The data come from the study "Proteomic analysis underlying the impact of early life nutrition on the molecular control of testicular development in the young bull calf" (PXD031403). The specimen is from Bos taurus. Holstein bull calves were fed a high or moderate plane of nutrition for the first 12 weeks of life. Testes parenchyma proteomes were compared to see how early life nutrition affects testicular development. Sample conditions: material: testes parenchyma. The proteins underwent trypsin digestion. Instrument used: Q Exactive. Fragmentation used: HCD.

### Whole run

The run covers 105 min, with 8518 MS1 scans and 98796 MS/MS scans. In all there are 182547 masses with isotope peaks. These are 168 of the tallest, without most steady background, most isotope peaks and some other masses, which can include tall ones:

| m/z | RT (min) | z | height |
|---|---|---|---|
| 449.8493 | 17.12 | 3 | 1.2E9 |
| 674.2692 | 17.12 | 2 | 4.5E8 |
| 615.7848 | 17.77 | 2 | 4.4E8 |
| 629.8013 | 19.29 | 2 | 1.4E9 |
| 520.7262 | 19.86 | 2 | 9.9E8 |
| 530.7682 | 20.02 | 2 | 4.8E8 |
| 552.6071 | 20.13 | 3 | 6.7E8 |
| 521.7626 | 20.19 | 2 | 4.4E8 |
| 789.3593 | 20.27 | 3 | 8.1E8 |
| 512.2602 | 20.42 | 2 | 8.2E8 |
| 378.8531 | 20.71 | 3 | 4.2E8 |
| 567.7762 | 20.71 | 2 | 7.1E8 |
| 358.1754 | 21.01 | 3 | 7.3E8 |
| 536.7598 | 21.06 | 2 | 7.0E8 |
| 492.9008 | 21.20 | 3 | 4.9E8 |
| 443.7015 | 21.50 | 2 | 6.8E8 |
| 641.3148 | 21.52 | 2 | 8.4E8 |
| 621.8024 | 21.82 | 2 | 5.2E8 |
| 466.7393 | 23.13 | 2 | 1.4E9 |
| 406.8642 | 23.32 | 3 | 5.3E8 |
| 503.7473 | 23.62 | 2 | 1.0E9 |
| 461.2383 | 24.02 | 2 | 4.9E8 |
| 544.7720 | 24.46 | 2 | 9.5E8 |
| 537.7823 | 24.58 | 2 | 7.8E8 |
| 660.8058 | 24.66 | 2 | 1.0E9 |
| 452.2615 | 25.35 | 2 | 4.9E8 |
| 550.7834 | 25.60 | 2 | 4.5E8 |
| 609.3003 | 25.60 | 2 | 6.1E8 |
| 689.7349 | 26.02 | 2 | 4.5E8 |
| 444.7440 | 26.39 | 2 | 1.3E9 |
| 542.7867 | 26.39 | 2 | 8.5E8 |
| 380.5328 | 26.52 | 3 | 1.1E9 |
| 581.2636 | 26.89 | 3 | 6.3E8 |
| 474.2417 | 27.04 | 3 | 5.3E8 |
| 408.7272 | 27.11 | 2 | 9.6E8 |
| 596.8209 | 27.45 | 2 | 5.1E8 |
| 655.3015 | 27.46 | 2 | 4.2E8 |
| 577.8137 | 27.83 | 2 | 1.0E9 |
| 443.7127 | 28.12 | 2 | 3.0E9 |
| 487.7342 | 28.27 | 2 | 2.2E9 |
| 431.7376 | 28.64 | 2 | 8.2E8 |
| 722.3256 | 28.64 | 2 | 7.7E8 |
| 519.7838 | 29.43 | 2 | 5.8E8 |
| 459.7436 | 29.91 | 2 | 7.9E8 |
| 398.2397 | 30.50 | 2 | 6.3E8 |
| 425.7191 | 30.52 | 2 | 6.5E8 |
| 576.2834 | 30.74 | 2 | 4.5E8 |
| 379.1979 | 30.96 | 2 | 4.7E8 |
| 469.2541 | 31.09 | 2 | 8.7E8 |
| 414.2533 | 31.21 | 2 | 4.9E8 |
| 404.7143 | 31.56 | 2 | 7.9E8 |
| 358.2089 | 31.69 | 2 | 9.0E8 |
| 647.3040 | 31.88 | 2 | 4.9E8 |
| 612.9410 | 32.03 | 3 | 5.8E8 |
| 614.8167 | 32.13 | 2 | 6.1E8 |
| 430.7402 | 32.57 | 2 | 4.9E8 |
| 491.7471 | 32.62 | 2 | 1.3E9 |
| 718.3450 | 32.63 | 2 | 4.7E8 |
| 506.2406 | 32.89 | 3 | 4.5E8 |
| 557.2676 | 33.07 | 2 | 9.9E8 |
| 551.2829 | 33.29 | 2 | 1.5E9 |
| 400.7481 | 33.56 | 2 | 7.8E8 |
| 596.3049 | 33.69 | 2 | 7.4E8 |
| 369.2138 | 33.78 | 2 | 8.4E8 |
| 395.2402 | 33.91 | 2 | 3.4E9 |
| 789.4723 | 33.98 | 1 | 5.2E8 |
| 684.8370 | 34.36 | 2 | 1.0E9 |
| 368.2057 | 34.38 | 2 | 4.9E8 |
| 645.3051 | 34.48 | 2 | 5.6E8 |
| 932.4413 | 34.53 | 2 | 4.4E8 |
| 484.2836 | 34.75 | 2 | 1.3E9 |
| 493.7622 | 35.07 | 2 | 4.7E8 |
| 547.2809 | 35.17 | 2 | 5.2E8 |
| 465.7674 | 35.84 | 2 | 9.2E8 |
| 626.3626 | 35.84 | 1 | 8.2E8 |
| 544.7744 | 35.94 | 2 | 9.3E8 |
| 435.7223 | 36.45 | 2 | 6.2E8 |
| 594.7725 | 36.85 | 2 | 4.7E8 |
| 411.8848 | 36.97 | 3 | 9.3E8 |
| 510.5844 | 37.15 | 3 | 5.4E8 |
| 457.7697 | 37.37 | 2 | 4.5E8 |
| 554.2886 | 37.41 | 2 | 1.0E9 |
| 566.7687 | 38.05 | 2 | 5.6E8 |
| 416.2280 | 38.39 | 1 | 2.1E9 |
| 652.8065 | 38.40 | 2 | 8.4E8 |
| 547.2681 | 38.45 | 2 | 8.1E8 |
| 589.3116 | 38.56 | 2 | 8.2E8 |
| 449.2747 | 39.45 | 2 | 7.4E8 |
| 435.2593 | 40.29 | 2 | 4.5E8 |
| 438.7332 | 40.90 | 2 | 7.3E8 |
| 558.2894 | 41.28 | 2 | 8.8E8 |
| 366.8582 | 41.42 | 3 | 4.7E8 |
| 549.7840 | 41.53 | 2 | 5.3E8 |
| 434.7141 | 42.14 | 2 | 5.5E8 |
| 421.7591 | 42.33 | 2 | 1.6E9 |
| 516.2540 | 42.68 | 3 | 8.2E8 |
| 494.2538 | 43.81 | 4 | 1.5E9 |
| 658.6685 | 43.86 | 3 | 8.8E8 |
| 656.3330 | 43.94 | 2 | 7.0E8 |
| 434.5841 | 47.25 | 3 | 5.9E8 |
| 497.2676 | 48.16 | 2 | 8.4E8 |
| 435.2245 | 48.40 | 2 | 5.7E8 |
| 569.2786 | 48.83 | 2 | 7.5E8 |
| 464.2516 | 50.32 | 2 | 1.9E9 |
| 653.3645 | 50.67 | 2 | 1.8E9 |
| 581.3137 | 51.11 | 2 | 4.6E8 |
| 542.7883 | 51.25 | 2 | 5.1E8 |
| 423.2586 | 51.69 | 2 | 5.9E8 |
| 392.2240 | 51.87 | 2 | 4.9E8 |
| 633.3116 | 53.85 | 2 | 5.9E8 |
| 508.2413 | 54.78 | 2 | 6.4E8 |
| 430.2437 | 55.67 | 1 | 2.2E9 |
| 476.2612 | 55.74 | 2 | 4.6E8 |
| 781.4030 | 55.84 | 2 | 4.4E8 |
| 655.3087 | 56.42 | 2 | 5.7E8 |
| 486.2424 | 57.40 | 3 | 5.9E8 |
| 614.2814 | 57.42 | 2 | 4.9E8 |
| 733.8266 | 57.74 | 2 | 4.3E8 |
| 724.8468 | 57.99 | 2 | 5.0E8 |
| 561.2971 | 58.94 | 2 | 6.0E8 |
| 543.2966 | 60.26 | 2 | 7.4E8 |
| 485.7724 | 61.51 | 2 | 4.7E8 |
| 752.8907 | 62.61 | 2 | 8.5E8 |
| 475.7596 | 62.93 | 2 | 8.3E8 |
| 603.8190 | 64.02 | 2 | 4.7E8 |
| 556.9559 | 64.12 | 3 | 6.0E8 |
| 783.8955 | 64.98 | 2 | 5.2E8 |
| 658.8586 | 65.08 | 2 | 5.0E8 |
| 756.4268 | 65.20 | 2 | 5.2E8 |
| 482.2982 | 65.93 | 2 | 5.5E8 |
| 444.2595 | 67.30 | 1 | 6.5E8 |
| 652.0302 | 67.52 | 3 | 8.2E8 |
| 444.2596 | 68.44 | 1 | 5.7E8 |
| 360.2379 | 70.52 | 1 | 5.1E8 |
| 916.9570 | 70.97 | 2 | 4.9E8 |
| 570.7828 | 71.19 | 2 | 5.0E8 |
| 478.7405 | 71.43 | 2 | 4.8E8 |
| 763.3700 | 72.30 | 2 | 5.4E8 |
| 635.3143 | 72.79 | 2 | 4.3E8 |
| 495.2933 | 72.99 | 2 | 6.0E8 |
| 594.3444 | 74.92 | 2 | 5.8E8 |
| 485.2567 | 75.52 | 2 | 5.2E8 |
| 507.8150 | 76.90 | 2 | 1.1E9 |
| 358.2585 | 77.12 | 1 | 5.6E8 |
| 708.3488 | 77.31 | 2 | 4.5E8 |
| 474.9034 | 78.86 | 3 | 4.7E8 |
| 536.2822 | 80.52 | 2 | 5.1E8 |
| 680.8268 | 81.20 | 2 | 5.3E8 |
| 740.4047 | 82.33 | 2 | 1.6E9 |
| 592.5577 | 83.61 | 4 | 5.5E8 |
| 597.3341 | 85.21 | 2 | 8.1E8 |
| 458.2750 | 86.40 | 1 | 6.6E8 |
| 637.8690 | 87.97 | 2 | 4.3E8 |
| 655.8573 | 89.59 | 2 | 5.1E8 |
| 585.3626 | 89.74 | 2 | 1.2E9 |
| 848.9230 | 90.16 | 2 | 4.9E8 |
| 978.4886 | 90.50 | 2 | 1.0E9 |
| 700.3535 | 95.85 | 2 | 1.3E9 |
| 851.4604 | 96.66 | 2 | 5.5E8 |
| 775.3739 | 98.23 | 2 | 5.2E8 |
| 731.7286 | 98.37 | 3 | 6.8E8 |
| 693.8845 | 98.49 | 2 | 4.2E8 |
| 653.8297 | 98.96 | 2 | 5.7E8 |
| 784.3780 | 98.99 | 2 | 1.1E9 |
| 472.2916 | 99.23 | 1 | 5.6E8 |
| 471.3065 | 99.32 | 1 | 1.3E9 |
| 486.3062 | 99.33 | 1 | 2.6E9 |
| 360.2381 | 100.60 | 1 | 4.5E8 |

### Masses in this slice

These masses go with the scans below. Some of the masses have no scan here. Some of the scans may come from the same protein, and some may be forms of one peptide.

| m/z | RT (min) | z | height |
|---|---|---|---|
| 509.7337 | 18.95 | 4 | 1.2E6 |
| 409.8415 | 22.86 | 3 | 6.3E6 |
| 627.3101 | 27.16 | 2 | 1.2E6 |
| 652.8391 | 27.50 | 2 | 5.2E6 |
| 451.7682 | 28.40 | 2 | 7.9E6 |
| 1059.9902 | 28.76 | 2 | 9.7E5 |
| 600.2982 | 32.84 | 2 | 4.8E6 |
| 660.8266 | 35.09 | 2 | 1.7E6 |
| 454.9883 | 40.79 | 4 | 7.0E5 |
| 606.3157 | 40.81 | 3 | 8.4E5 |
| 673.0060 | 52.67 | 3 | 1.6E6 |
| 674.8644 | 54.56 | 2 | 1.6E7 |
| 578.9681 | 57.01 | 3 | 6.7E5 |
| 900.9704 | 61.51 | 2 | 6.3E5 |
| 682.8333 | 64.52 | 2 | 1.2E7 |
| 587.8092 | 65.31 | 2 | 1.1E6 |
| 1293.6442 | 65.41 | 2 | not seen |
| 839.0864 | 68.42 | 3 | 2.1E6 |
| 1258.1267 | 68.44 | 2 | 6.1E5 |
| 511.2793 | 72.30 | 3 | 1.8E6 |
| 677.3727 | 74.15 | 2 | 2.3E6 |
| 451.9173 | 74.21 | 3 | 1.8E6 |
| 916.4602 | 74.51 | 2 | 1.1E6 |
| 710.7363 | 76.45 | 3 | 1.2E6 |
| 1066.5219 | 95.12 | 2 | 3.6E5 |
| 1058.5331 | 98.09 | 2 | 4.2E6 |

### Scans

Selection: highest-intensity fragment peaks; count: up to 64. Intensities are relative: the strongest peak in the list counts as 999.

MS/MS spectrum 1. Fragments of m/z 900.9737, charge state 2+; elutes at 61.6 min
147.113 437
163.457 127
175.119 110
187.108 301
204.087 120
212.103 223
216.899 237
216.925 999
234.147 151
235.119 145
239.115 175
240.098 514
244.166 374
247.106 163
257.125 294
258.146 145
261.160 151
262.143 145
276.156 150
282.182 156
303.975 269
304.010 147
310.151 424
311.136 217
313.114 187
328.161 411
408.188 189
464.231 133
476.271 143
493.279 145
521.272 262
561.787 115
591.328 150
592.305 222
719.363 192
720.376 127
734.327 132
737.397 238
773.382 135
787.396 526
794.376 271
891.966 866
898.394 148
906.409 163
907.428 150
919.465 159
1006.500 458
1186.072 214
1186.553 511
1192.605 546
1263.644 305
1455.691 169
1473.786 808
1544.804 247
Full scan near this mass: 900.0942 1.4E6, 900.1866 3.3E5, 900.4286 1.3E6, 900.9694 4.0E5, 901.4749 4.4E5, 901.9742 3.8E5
Suggested sequence: QQAPLASVSTVNEEISK
How sure: 0.99
From: Brefeldin A-inhibited guanine nucleotide-exchange protein 1 (ARFGEF1, O46382)
Peak identities: {"147.113": "y1", "187.108": "internal-SV", "234.147": "y2", "239.115": "b2-18", "240.098": "b2-17", "257.125": "b2", "258.146": "internal-ASV", "282.182": "internal-APL", "310.151": "b3-18", "311.136": "b3-17", "328.161": "b3", "408.188": "b4-17", "476.271": "y4", "521.272": "b5-17", "591.328": "b6-18", "592.305": "b6-17", "719.363": "y6", "737.397": "y14^2", "891.966": "precursor-18^2", "919.465": "y8", "1006.500": "y9", "1192.605": "y11", "1263.644": "y12", "1473.786": "y14", "1544.804": "y15"}

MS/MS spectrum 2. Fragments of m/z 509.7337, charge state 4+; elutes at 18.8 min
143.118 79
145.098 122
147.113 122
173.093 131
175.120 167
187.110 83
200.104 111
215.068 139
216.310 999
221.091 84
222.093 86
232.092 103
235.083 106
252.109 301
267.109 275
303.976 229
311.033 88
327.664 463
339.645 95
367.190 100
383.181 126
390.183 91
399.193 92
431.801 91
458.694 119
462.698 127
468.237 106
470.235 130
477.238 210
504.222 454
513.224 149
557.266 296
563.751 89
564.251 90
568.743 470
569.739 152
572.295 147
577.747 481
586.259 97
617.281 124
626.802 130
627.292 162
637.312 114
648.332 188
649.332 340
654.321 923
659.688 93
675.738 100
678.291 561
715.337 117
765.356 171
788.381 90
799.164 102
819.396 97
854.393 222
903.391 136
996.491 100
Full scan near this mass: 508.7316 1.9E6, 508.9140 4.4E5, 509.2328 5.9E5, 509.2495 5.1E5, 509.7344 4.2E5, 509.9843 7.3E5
Suggested sequence: NHPSHSTYTEVEPSGHEK
How sure: 0.99
From: Plexin domain containing 1 (PLXDC1, A0AAF6DMC5)
Peak identities: {"147.113": "y1", "235.083": "b2-17", "252.109": "b2", "267.109": "internal-HE", "327.664": "y6^2", "383.181": "y7-18^2", "462.698": "b8^2", "470.235": "y4", "504.222": "b9-18^2", "513.224": "b9^2", "557.266": "y5", "568.743": "b10-18^2", "577.747": "b10^2", "654.321": "y6", "765.356": "y7-18"}

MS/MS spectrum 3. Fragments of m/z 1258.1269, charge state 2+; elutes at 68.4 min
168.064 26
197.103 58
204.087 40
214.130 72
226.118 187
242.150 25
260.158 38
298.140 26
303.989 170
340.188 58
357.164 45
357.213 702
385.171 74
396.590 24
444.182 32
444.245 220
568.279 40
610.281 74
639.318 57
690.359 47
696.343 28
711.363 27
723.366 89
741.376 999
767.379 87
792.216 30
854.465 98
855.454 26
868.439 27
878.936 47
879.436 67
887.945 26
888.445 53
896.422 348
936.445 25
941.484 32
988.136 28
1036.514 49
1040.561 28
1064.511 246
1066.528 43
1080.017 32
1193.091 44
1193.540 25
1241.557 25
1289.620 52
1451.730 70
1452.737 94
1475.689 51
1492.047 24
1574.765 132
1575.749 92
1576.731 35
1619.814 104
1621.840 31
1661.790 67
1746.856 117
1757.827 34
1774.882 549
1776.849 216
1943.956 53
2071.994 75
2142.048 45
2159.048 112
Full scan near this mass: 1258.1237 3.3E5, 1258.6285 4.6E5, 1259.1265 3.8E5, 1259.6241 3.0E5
Suggested sequence: GRPQEAGAEPAPQGEVSLPAESPQL
How sure: 0.99
From: Isoform LMW of Kininogen-2 (KNG2, P01045-2) (or a close relative)
Peak identities: {"197.103": "b2-17", "214.130": "b2", "226.118": "internal-PQ", "242.150": "y2-18", "260.158": "y2", "298.140": "internal-AEP", "340.188": "y3-17", "357.213": "y3", "385.171": "internal-PAES", "444.245": "y4", "568.279": "b5", "610.281": "internal-PAESPQ", "639.318": "b6", "696.343": "b7", "723.366": "y7-18", "741.376": "y7", "767.379": "b8", "854.465": "y8", "878.936": "b18-18^2", "879.436": "b18-17^2", "887.945": "b18^2", "888.445": "b18^2 iso1", "896.422": "b9", "941.484": "y9", "1036.514": "b21^2", "1040.561": "y10", "1064.511": "b11", "1080.017": "b22^2", "1289.620": "b13", "1451.730": "y14", "1452.737": "y14 iso1", "1475.689": "b15", "1574.765": "b16", "1619.814": "y16", "1661.790": "b17", "1757.827": "b18-17", "1774.882": "b18", "2071.994": "b21", "2142.048": "b22-17", "2159.048": "b22"}

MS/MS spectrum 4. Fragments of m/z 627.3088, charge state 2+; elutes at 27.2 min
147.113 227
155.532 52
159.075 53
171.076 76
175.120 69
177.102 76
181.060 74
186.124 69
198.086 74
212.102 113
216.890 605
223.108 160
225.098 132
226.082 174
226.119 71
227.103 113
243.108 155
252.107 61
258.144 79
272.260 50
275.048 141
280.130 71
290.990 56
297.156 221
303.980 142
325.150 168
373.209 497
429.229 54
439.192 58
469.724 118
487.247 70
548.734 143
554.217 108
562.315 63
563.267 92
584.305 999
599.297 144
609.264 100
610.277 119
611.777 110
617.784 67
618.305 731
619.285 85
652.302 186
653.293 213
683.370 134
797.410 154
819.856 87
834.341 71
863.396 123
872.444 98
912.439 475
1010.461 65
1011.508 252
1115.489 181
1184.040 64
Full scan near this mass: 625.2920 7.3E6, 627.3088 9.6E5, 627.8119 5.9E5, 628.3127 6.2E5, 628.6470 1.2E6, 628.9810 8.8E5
Suggested sequence: QNVDNVPNPEK
How sure: 0.99
From: SR-related CTD associated factor 8 (SCAF8, A0AAA9T6R9)
Peak identities: {"147.113": "y1", "212.102": "internal-PN", "225.098": "b2-18", "226.082": "b2-17", "227.103": "internal-PE", "243.108": "b2", "258.144": "y2-18", "325.150": "b3-17", "373.209": "y3", "439.192": "b4-18", "487.247": "y4", "554.217": "b5-17", "584.305": "y5", "618.305": "precursor-18^2", "652.302": "b6-18", "653.293": "b6-17", "683.370": "y6", "797.410": "y7", "863.396": "b8-18", "912.439": "y8", "1011.508": "y9"}

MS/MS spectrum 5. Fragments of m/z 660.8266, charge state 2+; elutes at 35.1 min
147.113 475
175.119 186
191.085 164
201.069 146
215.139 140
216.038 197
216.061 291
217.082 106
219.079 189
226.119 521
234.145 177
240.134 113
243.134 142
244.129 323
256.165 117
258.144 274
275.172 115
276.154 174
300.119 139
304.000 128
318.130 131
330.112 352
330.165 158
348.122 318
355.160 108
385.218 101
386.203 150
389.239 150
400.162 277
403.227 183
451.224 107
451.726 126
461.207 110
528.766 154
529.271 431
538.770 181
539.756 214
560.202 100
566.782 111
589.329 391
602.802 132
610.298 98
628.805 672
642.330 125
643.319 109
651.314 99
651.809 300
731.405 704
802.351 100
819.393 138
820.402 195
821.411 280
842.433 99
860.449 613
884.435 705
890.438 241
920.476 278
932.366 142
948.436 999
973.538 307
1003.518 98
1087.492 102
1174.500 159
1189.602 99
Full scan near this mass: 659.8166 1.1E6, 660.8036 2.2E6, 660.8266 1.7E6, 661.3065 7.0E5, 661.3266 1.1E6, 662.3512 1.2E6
Suggested sequence: MSELEAASVQQK
How sure: 0.99
From: a variant or close relative of Torsin-1A-interacting protein 1 (TOR1AIP1, F1N4E5)
Peak identities: {"147.113": "y1", "191.085": "a2", "201.069": "b2-18", "219.079": "b2", "258.144": "y2-17", "275.172": "y2", "330.112": "b3-18", "330.165": "internal-SEL", "348.122": "b3", "385.218": "y3-18", "386.203": "y3-17", "403.227": "y3", "461.207": "b4", "589.329": "y5", "731.405": "y7", "842.433": "y8-18", "860.449": "y8", "973.538": "y9", "1189.602": "y11"}

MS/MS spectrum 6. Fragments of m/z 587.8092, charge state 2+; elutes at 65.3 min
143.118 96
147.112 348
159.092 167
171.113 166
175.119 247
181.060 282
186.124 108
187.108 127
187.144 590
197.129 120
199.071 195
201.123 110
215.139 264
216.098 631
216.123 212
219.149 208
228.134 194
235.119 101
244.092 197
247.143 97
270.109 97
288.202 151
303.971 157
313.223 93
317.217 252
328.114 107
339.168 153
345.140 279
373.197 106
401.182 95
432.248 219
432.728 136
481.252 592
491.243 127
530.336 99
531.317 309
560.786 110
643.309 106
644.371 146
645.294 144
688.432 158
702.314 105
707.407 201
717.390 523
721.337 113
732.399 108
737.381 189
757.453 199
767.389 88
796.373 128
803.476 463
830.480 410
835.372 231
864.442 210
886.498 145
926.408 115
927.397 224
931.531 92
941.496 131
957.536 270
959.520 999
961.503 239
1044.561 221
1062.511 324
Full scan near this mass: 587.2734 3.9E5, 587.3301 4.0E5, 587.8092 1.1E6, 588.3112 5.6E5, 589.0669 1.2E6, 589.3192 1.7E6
Suggested sequence: SQELWVDVAK
How sure: 0.99
From: Plexin domain containing 1 (PLXDC1, A0AAF6DMC5)
Peak identities: {"147.112": "y1", "159.092": "immonium W", "199.071": "b2-17", "201.123": "y2-17", "216.098": "b2", "317.217": "y3", "328.114": "b3-17", "345.140": "b3", "401.182": "internal-WVD", "432.248": "y4", "531.317": "y5", "717.390": "y6", "830.480": "y7", "941.496": "y8-18", "959.520": "y8"}
Probable co-eluting peptide: MSAEINEIIR [z=2] - y1 175.119, y2 288.202, y5 644.371, y6 757.453, y7 886.498, y8 957.536, y9 1044.561

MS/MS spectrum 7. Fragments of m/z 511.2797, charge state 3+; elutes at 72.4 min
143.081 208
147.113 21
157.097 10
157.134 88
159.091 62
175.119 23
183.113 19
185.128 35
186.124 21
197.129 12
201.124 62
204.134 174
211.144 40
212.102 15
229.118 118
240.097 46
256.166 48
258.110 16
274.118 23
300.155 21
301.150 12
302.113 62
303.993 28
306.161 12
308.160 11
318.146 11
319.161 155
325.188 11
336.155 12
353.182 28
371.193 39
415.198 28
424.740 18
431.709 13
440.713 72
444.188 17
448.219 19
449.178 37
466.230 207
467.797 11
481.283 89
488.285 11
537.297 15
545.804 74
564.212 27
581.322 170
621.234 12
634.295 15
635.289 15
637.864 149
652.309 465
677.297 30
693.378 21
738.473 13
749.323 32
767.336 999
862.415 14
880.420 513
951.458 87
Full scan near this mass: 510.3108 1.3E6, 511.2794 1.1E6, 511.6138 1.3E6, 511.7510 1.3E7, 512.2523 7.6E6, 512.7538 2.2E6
Suggested sequence: EQLAELRQEFLR
How sure: 0.90
From: Protein GOLM2 (GOLM2, A2VE10)
Peak identities: {"175.119": "y1", "240.097": "b2-18", "258.110": "b2", "353.182": "b3-18", "371.193": "b3", "424.740": "y6^2", "481.283": "y7^2", "545.804": "y8^2", "581.322": "y9^2", "637.864": "y10^2", "693.378": "y11-17^2"}
Probable co-eluting peptide: AAIDWFDGK [z=2] - b2 143.081, y1 147.113, y2 204.134, b3 256.166, y3 319.161, y4 466.230, y5 652.309, y6 767.336, y7 880.420, y8 951.458

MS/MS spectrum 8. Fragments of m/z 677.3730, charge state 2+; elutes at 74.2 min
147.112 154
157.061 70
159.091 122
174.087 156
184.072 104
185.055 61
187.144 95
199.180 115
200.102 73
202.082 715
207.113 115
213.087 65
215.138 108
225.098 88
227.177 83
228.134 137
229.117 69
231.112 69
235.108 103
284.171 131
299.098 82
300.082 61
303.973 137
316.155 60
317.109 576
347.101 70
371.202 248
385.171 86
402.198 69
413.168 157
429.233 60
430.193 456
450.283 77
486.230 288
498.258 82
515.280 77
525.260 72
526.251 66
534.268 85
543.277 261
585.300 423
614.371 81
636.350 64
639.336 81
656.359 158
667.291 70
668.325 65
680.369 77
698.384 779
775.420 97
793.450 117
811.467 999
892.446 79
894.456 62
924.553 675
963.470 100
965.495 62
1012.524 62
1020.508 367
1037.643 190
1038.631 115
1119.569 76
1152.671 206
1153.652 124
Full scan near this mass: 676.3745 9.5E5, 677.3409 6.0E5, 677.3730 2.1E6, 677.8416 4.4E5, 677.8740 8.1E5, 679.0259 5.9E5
Suggested sequence: NSDLLLLVDSHK
How sure: 0.99
From: Protein GOLM2 (GOLM2, A2VE10)
Peak identities: {"147.112": "y1", "174.087": "a2", "184.072": "b2-18", "185.055": "b2-17", "199.180": "internal-LL-28", "202.082": "b2", "225.098": "internal-SH", "227.177": "internal-LL", "229.117": "internal-DL", "284.171": "y2", "299.098": "b3-18", "300.082": "b3-17", "317.109": "b3", "371.202": "y3", "402.198": "a4", "413.168": "b4-17", "429.233": "internal-SDLL", "430.193": "b4", "486.230": "y4", "515.280": "a5", "525.260": "b5-18", "526.251": "b5-17", "543.277": "b5", "585.300": "y5", "639.336": "b6-17", "656.359": "b6", "680.369": "y6-18", "698.384": "y6", "793.450": "y7-18", "811.467": "y7", "924.553": "y8", "1037.643": "y9", "1152.671": "y10"}

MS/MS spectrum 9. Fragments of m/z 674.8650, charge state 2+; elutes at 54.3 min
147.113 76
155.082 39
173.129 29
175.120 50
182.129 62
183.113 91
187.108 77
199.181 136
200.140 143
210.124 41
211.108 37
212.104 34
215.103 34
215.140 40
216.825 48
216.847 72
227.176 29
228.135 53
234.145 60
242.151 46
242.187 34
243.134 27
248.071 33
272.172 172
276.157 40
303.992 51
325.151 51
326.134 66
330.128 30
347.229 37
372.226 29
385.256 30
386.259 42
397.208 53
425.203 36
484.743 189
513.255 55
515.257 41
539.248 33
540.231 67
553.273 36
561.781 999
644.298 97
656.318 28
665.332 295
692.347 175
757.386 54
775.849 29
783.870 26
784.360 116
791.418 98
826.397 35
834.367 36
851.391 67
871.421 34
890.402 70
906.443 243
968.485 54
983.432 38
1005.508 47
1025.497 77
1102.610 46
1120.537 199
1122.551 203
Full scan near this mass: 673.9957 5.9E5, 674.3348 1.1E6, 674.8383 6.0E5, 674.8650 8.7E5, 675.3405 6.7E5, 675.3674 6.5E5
Suggested sequence: LIPGPNLENEPR
How sure: 0.99
From: Protein GOLM2 (GOLM2, A2VE10)
Peak identities: {"155.082": "internal-PG", "175.120": "y1", "199.181": "a2", "212.104": "internal-PN", "215.140": "internal-LE-28", "227.176": "b2", "243.134": "internal-LE", "272.172": "y2", "484.743": "y8^2", "513.255": "y9^2", "515.257": "y4", "553.273": "y10-17^2", "561.781": "y10^2", "644.298": "y5", "757.386": "y6", "871.421": "y7", "968.485": "y8", "1025.497": "y9", "1122.551": "y10"}
Probable co-eluting peptide: QVDVDVSEELSK [z=2] - y1 147.113, b2 228.135, y2 234.145, y3 347.229, y6 692.347, y7 791.418, y8 906.443, y9 1005.508, y10 1120.537

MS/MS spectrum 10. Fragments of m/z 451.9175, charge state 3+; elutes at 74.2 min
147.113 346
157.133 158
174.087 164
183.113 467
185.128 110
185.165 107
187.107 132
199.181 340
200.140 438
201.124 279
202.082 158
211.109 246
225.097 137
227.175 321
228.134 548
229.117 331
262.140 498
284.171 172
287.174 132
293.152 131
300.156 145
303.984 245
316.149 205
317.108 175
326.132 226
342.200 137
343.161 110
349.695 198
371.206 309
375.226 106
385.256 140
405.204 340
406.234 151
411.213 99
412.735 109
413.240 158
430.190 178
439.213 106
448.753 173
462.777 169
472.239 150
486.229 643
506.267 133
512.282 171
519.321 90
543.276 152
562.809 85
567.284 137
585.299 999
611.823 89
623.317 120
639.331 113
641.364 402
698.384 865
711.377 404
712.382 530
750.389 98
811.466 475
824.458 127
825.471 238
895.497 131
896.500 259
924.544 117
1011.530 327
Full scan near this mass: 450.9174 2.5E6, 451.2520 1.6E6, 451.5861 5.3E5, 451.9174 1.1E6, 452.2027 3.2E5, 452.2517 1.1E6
The same neutral mass as scan 8, in a different charge state and at about the same time. Recurring here: scan 8's y1, y2, y3, y4, y5, y6, y7 and y8.
Suggested sequence: NSDLLLLVDSHK
How sure: 0.99
From: Protein GOLM2 (GOLM2, A2VE10)
Peak identities: {"147.113": "y1", "174.087": "a2", "202.082": "b2", "284.171": "y2", "293.152": "y5^2", "316.149": "internal-SDL", "317.108": "b3", "342.200": "internal-DLL", "349.695": "y6^2", "371.206": "y3", "406.234": "y7^2", "430.190": "b4", "462.777": "y8^2", "486.229": "y4", "519.321": "y9^2", "543.276": "b5", "567.284": "y5-18", "585.299": "y5", "639.331": "b6-17", "698.384": "y6", "811.466": "y7", "924.544": "y8"}
Probable co-eluting peptide: LNLDALAQHLDK [z=3] - b2 228.134, y2 262.140, y3 375.226, y4 512.282, y6 711.377, y7 824.458, y8 895.497

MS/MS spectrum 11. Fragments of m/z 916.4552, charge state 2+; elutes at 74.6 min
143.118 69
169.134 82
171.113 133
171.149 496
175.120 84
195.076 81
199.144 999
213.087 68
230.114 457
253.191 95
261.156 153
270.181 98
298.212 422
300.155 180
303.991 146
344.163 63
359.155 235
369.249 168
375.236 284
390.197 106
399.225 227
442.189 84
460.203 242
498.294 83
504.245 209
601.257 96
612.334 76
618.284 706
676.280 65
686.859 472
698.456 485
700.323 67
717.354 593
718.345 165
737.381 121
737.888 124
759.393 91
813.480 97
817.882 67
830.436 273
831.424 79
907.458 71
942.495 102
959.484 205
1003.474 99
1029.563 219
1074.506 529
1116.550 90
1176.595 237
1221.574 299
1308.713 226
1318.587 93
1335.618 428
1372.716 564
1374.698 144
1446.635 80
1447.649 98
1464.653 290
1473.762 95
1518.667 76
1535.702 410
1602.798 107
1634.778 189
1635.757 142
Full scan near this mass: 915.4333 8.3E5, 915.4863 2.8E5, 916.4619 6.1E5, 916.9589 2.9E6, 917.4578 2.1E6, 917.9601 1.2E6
Suggested sequence: TQETPVM[Oxidation]SEDPLISLR
How sure: 0.99
From: Torsin-1A-interacting protein 1 (TOR1AIP1, F1N4E5)
Peak identities: {"175.120": "y1", "213.087": "b2-17", "230.114": "b2", "344.163": "internal-PVM[Oxidation]", "359.155": "b3", "375.236": "y3", "442.189": "b4-18", "460.203": "b4", "686.859": "y12^2", "698.456": "y6", "737.381": "y13^2", "737.888": "y13^2 iso1", "813.480": "y7", "907.458": "precursor-18^2", "1029.563": "y9", "1176.595": "y10", "1308.713": "y12-64", "1372.716": "y12", "1473.762": "y13", "1602.798": "y14"}
Probable co-eluting peptide: VVVAENFDEIVNNENK [z=2] - b2 199.144, y2 261.156, b3 298.212, b4 369.249, y3 390.197, b5 498.294, y4 504.245, b6 612.334, y5 618.284, y6 717.354, y7 830.436, y8 959.484, b9 1003.474, y9 1074.506, b10 1116.550, y10 1221.574, y11 1335.618, y12 1464.653, y13 1535.702

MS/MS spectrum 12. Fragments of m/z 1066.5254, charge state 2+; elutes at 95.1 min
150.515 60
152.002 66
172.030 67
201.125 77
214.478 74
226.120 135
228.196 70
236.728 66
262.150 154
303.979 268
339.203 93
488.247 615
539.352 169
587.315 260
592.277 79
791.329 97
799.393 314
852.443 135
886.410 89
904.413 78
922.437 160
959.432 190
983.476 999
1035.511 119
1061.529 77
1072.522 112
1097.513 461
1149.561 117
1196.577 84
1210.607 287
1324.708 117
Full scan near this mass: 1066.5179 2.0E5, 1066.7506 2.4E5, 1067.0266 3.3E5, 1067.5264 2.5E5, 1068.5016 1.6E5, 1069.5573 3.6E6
Suggested sequence: AGLSDAFM[Oxidation]ILNPSPDVPESR
How sure: 0.90
From: Plexin domain containing 1 (PLXDC1, A0AAF6DMC5)
Peak identities: {"201.125": "internal-LS", "262.150": "y2", "488.247": "y4", "587.315": "y5", "791.329": "b8-18", "799.393": "y7", "886.410": "y8", "904.413": "b9-18", "922.437": "b9", "983.476": "y9", "1035.511": "b10", "1097.513": "y10", "1149.561": "b11", "1210.607": "y11"}

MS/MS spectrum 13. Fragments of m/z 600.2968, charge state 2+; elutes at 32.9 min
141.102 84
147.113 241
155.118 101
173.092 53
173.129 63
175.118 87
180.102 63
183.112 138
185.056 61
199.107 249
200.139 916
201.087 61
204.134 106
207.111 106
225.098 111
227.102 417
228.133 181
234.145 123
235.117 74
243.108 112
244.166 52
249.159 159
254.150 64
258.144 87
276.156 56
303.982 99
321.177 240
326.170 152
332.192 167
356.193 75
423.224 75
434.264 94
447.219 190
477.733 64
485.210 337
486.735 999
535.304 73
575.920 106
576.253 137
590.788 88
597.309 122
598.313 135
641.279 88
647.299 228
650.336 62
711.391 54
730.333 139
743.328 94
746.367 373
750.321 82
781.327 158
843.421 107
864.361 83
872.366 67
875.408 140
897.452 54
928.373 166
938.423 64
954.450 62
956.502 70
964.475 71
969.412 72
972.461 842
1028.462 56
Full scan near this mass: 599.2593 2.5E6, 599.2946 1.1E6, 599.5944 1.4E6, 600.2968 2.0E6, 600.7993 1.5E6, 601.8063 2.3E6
Suggested sequence: NIPEVAEN[Deamidated]GAGK
How sure: 0.98
From: Protein GOLM2 (GOLM2, A2VE10)
Peak identities: {"147.113": "y1", "173.092": "internal-AE-28", "199.107": "internal-PE-28", "200.139": "a2", "201.087": "internal-AE", "204.134": "y2", "227.102": "internal-PE", "228.133": "b2", "258.144": "y3-17", "326.170": "internal-PEV", "332.192": "y4", "447.219": "y5", "477.733": "y10-18^2", "486.735": "y10^2", "641.279": "internal-PEVAEN[Deamidated]", "647.299": "y7", "746.367": "y8", "875.408": "y9", "954.450": "y10-18", "972.461": "y10"}

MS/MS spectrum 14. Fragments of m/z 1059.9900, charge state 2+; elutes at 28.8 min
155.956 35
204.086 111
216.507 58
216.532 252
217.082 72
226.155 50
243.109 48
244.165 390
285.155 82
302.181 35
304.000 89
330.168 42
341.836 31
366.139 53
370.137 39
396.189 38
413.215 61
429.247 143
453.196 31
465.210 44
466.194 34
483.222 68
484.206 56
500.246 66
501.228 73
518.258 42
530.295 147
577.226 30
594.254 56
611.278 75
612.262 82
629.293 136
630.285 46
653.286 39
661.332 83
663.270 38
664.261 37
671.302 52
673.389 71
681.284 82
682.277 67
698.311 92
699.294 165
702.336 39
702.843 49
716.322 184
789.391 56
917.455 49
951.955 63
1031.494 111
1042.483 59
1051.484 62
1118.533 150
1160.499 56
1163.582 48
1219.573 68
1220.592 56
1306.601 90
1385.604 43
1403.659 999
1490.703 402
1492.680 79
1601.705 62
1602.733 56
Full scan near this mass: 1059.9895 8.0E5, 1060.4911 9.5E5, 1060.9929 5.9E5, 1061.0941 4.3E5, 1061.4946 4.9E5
Suggested sequence: SELGNQSPSTSNQQMTGQPK
How sure: 0.99
From: Torsin-1A-interacting protein 1 (TOR1AIP1, F1N4E5)
Peak identities: {"217.082": "b2", "226.155": "y2-18", "243.109": "internal-NQ", "244.165": "y2", "285.155": "internal-LGN", "330.168": "b3", "413.215": "internal-LGNQ", "429.247": "y4", "483.222": "b5-18", "484.206": "b5-17", "501.228": "b5", "530.295": "y5", "611.278": "b6-18", "612.262": "b6-17", "629.293": "b6", "661.332": "y6", "698.311": "b7-18", "699.294": "b7-17", "702.336": "y13^2", "702.843": "y13^2 iso1", "716.322": "b7", "789.391": "y7", "917.455": "y8", "951.955": "y18^2", "1031.494": "y9", "1051.484": "precursor-17^2", "1118.533": "y10", "1219.573": "y11", "1306.601": "y12", "1403.659": "y13", "1490.703": "y14", "1601.705": "y15-17"}

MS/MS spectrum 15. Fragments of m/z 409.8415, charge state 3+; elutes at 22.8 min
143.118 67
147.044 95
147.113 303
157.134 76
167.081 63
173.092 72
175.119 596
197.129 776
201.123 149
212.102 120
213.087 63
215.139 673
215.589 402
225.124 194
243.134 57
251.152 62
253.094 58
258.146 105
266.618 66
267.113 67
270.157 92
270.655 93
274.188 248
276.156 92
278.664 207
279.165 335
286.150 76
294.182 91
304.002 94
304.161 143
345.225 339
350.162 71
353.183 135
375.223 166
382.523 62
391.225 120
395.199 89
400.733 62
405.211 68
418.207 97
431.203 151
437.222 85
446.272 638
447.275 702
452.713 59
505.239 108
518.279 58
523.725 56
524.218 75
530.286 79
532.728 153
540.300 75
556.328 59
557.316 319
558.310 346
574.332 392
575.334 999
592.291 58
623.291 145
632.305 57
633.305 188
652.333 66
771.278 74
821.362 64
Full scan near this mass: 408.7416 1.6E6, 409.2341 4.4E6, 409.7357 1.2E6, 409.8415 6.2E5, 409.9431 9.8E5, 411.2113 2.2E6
Suggested sequence: YC[Carbamidomethyl]DHESAAFK
How sure: 0.90
From: Torsin-1A-interacting protein 1 (TOR1AIP1, F1N4E5)
Peak identities: {"147.113": "y1", "294.182": "y2", "395.199": "y7^2", "452.713": "y8^2", "523.725": "y9-18^2", "524.218": "y9-17^2", "532.728": "y9^2", "652.333": "y6"}

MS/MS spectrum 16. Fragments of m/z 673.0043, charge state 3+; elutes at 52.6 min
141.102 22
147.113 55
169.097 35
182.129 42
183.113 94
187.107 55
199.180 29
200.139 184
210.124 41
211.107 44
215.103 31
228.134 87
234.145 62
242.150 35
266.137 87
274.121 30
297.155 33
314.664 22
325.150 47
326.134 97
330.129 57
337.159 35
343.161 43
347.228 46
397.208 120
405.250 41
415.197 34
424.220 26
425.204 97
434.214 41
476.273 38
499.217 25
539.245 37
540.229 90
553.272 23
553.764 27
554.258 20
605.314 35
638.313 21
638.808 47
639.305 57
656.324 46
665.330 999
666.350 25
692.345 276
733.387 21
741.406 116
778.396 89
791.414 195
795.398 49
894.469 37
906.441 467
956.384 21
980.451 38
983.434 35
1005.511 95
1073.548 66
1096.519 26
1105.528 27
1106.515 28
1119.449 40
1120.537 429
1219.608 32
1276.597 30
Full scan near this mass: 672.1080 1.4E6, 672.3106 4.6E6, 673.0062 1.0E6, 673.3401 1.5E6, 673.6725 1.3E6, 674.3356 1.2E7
Suggested sequence: HAQPPPLPAQSDPELYEK
How sure: 0.90
From: SR-related CTD associated factor 8 (SCAF8, A0AAA9T6R9)
Peak identities: {"147.113": "y1", "211.107": "y3-18^2", "266.137": "b5^2", "314.664": "b6^2", "337.159": "b3", "434.214": "b4", "638.808": "y11^2", "639.305": "y11^2 iso1", "741.406": "b7", "778.396": "y6", "980.451": "y8", "1276.597": "y11"}

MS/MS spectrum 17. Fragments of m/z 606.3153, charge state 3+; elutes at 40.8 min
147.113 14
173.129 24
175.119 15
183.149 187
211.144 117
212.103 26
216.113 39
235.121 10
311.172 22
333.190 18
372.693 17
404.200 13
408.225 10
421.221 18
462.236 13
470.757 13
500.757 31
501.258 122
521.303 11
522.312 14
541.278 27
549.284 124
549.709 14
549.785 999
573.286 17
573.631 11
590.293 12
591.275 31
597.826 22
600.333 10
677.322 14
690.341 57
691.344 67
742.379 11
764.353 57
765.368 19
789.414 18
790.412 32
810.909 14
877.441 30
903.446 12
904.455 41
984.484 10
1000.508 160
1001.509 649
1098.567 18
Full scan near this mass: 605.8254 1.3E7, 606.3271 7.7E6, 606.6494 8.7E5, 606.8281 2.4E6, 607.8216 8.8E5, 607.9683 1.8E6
Suggested sequence: VPHLIDHQISSAENTR
How sure: 0.90
From: SR-related CTD associated factor 8 (SCAF8, A0AAA9T6R9)
Peak identities: {"175.119": "y1", "462.236": "b8-17^2", "470.757": "b8^2", "590.293": "y5", "677.322": "y6", "742.379": "y13^2", "764.353": "y7", "810.909": "y14^2", "877.441": "y8"}
Probable co-eluting peptide: LPPNVVEESAR [z=2] - b2 211.144, y3 333.190, y5 591.275, y6 690.341, y7 789.414, y9 1000.508

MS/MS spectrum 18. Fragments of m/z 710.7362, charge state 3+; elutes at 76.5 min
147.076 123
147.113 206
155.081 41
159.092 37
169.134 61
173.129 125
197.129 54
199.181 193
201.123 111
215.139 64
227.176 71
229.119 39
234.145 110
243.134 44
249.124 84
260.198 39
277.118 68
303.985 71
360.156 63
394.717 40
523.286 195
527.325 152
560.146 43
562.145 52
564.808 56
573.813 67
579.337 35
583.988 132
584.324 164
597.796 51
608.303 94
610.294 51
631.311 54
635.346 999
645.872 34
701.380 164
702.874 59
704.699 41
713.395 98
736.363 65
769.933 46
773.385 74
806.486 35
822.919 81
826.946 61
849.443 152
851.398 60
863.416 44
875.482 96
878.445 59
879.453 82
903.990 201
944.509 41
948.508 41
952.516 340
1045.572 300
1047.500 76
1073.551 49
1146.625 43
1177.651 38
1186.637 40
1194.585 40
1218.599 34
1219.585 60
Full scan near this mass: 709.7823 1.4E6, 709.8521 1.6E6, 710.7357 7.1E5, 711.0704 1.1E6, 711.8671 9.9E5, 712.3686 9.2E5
Against scan 9, the neutral mass is about 781.47 Da heavier. Shared peaks include that scan's b2. Shifted by that mass, divided by the ion's charge: scan 9's y8^2 to 875.482 (y15^2 here), y9^2 to 903.990 (y16^2 here), y10^2 to 952.516 (y17^2 here).
Suggested sequence: LIPGPNLENEPRIQAEVLK
How sure: 0.99
From: Protein GOLM2 (GOLM2, A2VE10)
Peak identities: {"147.113": "y1", "199.181": "a2", "227.176": "b2", "260.198": "y2", "527.325": "y9^2", "608.303": "internal-PGPNLE", "635.346": "y17^3", "713.395": "y12^2", "769.933": "y13^2", "826.946": "y14^2", "875.482": "y15^2", "903.990": "y16^2", "948.508": "b9", "952.516": "y17^2"}

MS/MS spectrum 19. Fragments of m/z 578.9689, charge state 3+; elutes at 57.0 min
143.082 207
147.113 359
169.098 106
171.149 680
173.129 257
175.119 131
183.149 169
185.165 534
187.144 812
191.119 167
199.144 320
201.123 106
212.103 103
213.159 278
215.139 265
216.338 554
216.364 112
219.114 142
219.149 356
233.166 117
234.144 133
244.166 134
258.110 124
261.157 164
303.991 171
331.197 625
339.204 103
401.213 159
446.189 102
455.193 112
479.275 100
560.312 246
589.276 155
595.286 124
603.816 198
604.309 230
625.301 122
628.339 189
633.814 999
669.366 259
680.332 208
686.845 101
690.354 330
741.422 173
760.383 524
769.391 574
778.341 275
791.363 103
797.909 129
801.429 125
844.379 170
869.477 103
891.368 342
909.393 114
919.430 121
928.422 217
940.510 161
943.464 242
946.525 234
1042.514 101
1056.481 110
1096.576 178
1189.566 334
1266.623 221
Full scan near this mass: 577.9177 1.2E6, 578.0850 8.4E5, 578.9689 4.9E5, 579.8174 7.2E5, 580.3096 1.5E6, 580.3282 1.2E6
Suggested sequence: TIFEYHRVELDPSK as its M+1 isotope
How sure: 0.75
From: Plexin domain containing 1 (PLXDC1, A0AAF6DMC5), if the peptide is right
Peak identities: {"147.113": "y1", "187.144": "a2", "215.139": "b2", "234.144": "y2", "331.197": "y3", "686.845": "y11^2", "760.383": "y12^2"}

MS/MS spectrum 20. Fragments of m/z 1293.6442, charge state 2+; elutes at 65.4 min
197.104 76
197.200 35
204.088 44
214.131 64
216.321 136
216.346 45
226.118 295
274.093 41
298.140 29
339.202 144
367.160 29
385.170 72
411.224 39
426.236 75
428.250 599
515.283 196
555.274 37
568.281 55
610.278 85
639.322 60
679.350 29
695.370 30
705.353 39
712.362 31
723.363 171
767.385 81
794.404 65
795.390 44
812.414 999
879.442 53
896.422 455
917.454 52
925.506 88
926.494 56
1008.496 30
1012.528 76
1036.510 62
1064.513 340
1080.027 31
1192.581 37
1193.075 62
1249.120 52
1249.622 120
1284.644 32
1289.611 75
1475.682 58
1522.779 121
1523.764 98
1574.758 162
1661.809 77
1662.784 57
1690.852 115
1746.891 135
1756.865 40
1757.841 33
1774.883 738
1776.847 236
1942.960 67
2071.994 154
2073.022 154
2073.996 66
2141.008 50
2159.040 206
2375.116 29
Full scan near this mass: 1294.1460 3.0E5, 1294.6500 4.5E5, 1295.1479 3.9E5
Relative to scan 3, the neutral mass is about 71.03 Da heavier. The peaks in common include scan 3's b15, b16, b17, b18, b21, b21^2, b22 and b22^2. Moved by the same mass: scan 3's y3 to 428.250 (y4 here), y4 to 515.283 (y5 here), y7 to 812.414 (y8 here), y8 to 925.506 (y9 here), y9 to 1012.528 (y10 here).
Suggested sequence: GRPQEAGAEPAPQGEVSLPAESPQLA
How sure: 0.99
From: Isoform LMW of Kininogen-2 (KNG2, P01045-2) (or a close relative)
Peak identities: {"197.104": "b2-17", "214.131": "b2", "226.118": "internal-PQ", "298.140": "internal-AEP", "339.202": "internal-PQL", "385.170": "internal-PAES", "411.224": "y4-17", "426.236": "internal-SPQL", "428.250": "y4", "515.283": "y5", "568.281": "b5", "639.322": "b6", "767.385": "b8", "794.404": "y8-18", "795.390": "y8-17", "812.414": "y8", "896.422": "b9", "925.506": "y9", "1012.528": "y10", "1036.510": "b21^2", "1064.513": "b11", "1080.027": "b22^2", "1192.581": "b24^2", "1193.075": "b24^2 iso1", "1249.120": "b25^2", "1249.622": "b25^2 iso1", "1284.644": "precursor-18^2", "1289.611": "b13", "1475.682": "b15", "1522.779": "y15", "1574.758": "b16", "1661.809": "b17", "1690.852": "y17", "1756.865": "b18-18", "1757.841": "b18-17", "1774.883": "b18", "1942.960": "b20", "2071.994": "b21", "2141.008": "b22-18", "2159.040": "b22"}

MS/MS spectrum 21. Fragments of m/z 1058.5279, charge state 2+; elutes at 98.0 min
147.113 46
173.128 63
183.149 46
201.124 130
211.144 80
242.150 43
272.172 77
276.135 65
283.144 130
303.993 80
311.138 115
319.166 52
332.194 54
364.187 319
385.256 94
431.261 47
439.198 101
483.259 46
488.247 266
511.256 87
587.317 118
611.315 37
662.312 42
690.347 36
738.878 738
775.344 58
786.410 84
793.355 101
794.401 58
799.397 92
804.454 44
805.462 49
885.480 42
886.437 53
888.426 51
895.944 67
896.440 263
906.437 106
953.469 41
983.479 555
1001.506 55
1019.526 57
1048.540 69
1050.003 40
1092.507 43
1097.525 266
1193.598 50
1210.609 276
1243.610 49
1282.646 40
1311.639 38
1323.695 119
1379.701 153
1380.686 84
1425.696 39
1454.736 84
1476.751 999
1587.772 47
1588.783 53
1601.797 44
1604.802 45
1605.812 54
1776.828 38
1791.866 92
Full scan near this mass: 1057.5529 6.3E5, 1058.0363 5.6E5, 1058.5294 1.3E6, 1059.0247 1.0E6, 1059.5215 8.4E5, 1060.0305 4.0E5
Against scan 12, the neutral mass is about 15.99 Da lighter. Shared peaks include scan 12's y4, y5, y7, y9, y10 and y11. Moved by the same mass: scan 12's b9 to 906.437, b10 to 1019.526.
Suggested sequence: AGLSDAFMILNPSPDVPESR
How sure: 0.99
From: Plexin domain containing 1 (PLXDC1, A0AAF6DMC5)
Peak identities: {"242.150": "b3", "488.247": "y4", "587.317": "y5", "662.312": "b7", "775.344": "b8-18", "793.355": "b8", "799.397": "y7", "886.437": "y8", "888.426": "b9-18", "906.437": "b9", "983.479": "y9", "1001.506": "b10-18", "1019.526": "b10", "1050.003": "precursor-17^2", "1097.525": "y10", "1210.609": "y11", "1323.695": "y12", "1454.736": "y13", "1601.797": "y14"}

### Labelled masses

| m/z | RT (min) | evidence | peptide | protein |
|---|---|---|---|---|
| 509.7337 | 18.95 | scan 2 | NHPSHSTYTEVEPSGHEK | PLXDC1 |
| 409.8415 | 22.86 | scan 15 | YC[Carbamidomethyl]DHESAAFK | TOR1AIP1 |
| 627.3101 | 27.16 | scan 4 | QNVDNVPNPEK | SCAF8 |
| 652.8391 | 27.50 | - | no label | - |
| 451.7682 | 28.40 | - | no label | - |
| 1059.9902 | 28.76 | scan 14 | SELGNQSPSTSNQQMTGQPK | TOR1AIP1 |
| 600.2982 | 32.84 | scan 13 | NIPEVAEN[Deamidated]GAGK | GOLM2 |
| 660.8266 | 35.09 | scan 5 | MSELEAASVQQK | a variant or close relative of TOR1AIP1 |
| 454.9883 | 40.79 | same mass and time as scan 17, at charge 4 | VPHLIDHQISSAENTR | SCAF8 |
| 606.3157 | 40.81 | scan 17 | VPHLIDHQISSAENTR | SCAF8 |
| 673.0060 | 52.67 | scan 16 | HAQPPPLPAQSDPELYEK | SCAF8 |
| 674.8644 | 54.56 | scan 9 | LIPGPNLENEPR | GOLM2 |
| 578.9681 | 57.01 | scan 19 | TIFEYHRVELDPSK as its M+1 isotope (uncertain) | PLXDC1, if the peptide is right |
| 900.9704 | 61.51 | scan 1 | QQAPLASVSTVNEEISK | ARFGEF1 |
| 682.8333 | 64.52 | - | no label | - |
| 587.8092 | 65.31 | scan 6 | SQELWVDVAK | PLXDC1 |
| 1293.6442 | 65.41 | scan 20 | GRPQEAGAEPAPQGEVSLPAESPQLA | KNG2 (or a close relative) |
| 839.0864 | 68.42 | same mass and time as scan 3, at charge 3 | GRPQEAGAEPAPQGEVSLPAESPQL | KNG2 (or a close relative) |
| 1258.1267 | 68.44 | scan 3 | GRPQEAGAEPAPQGEVSLPAESPQL | KNG2 (or a close relative) |
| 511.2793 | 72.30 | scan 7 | EQLAELRQEFLR | GOLM2 |
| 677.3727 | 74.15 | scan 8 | NSDLLLLVDSHK | GOLM2 |
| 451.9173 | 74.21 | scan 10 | NSDLLLLVDSHK | GOLM2 |
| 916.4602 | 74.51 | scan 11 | TQETPVM[Oxidation]SEDPLISLR | TOR1AIP1 |
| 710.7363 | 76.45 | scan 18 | LIPGPNLENEPRIQAEVLK | GOLM2 |
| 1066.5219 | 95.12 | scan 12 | AGLSDAFM[Oxidation]ILNPSPDVPESR | PLXDC1 |
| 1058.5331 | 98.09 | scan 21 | AGLSDAFMILNPSPDVPESR | PLXDC1 |

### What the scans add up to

- Scans 2, 6, 12 and 21: 3 peptides of Plexin domain containing 1 (PLXDC1, A0AAF6DMC5). These scans cover residues 284-293, 434-453 and 654-671 of its 680 residues. Scan 19 may belong here too.
- Scans 3 and 20: 2 peptides of Isoform LMW of Kininogen-2 (KNG2, P01045-2). These scans cover residues 408-433 of its 434 residues. Each could also come from a close relative.
- Scans 4, 16 and 17: 3 peptides of SR-related CTD associated factor 8 (SCAF8, A0AAA9T6R9). These scans cover residues 986-1001, 1204-1214 and 1436-1453 of its 1484 residues.
- Scans 5, 11, 14 and 15: 4 peptides of Torsin-1A-interacting protein 1 (TOR1AIP1, F1N4E5) or of its close relatives.
- Scans 7, 8, 9, 10, 13 and 18: 5 peptides of Protein GOLM2 (GOLM2, A2VE10). These scans cover residues 67-78, 128-139, 216-227 and 324-342 of its 380 residues.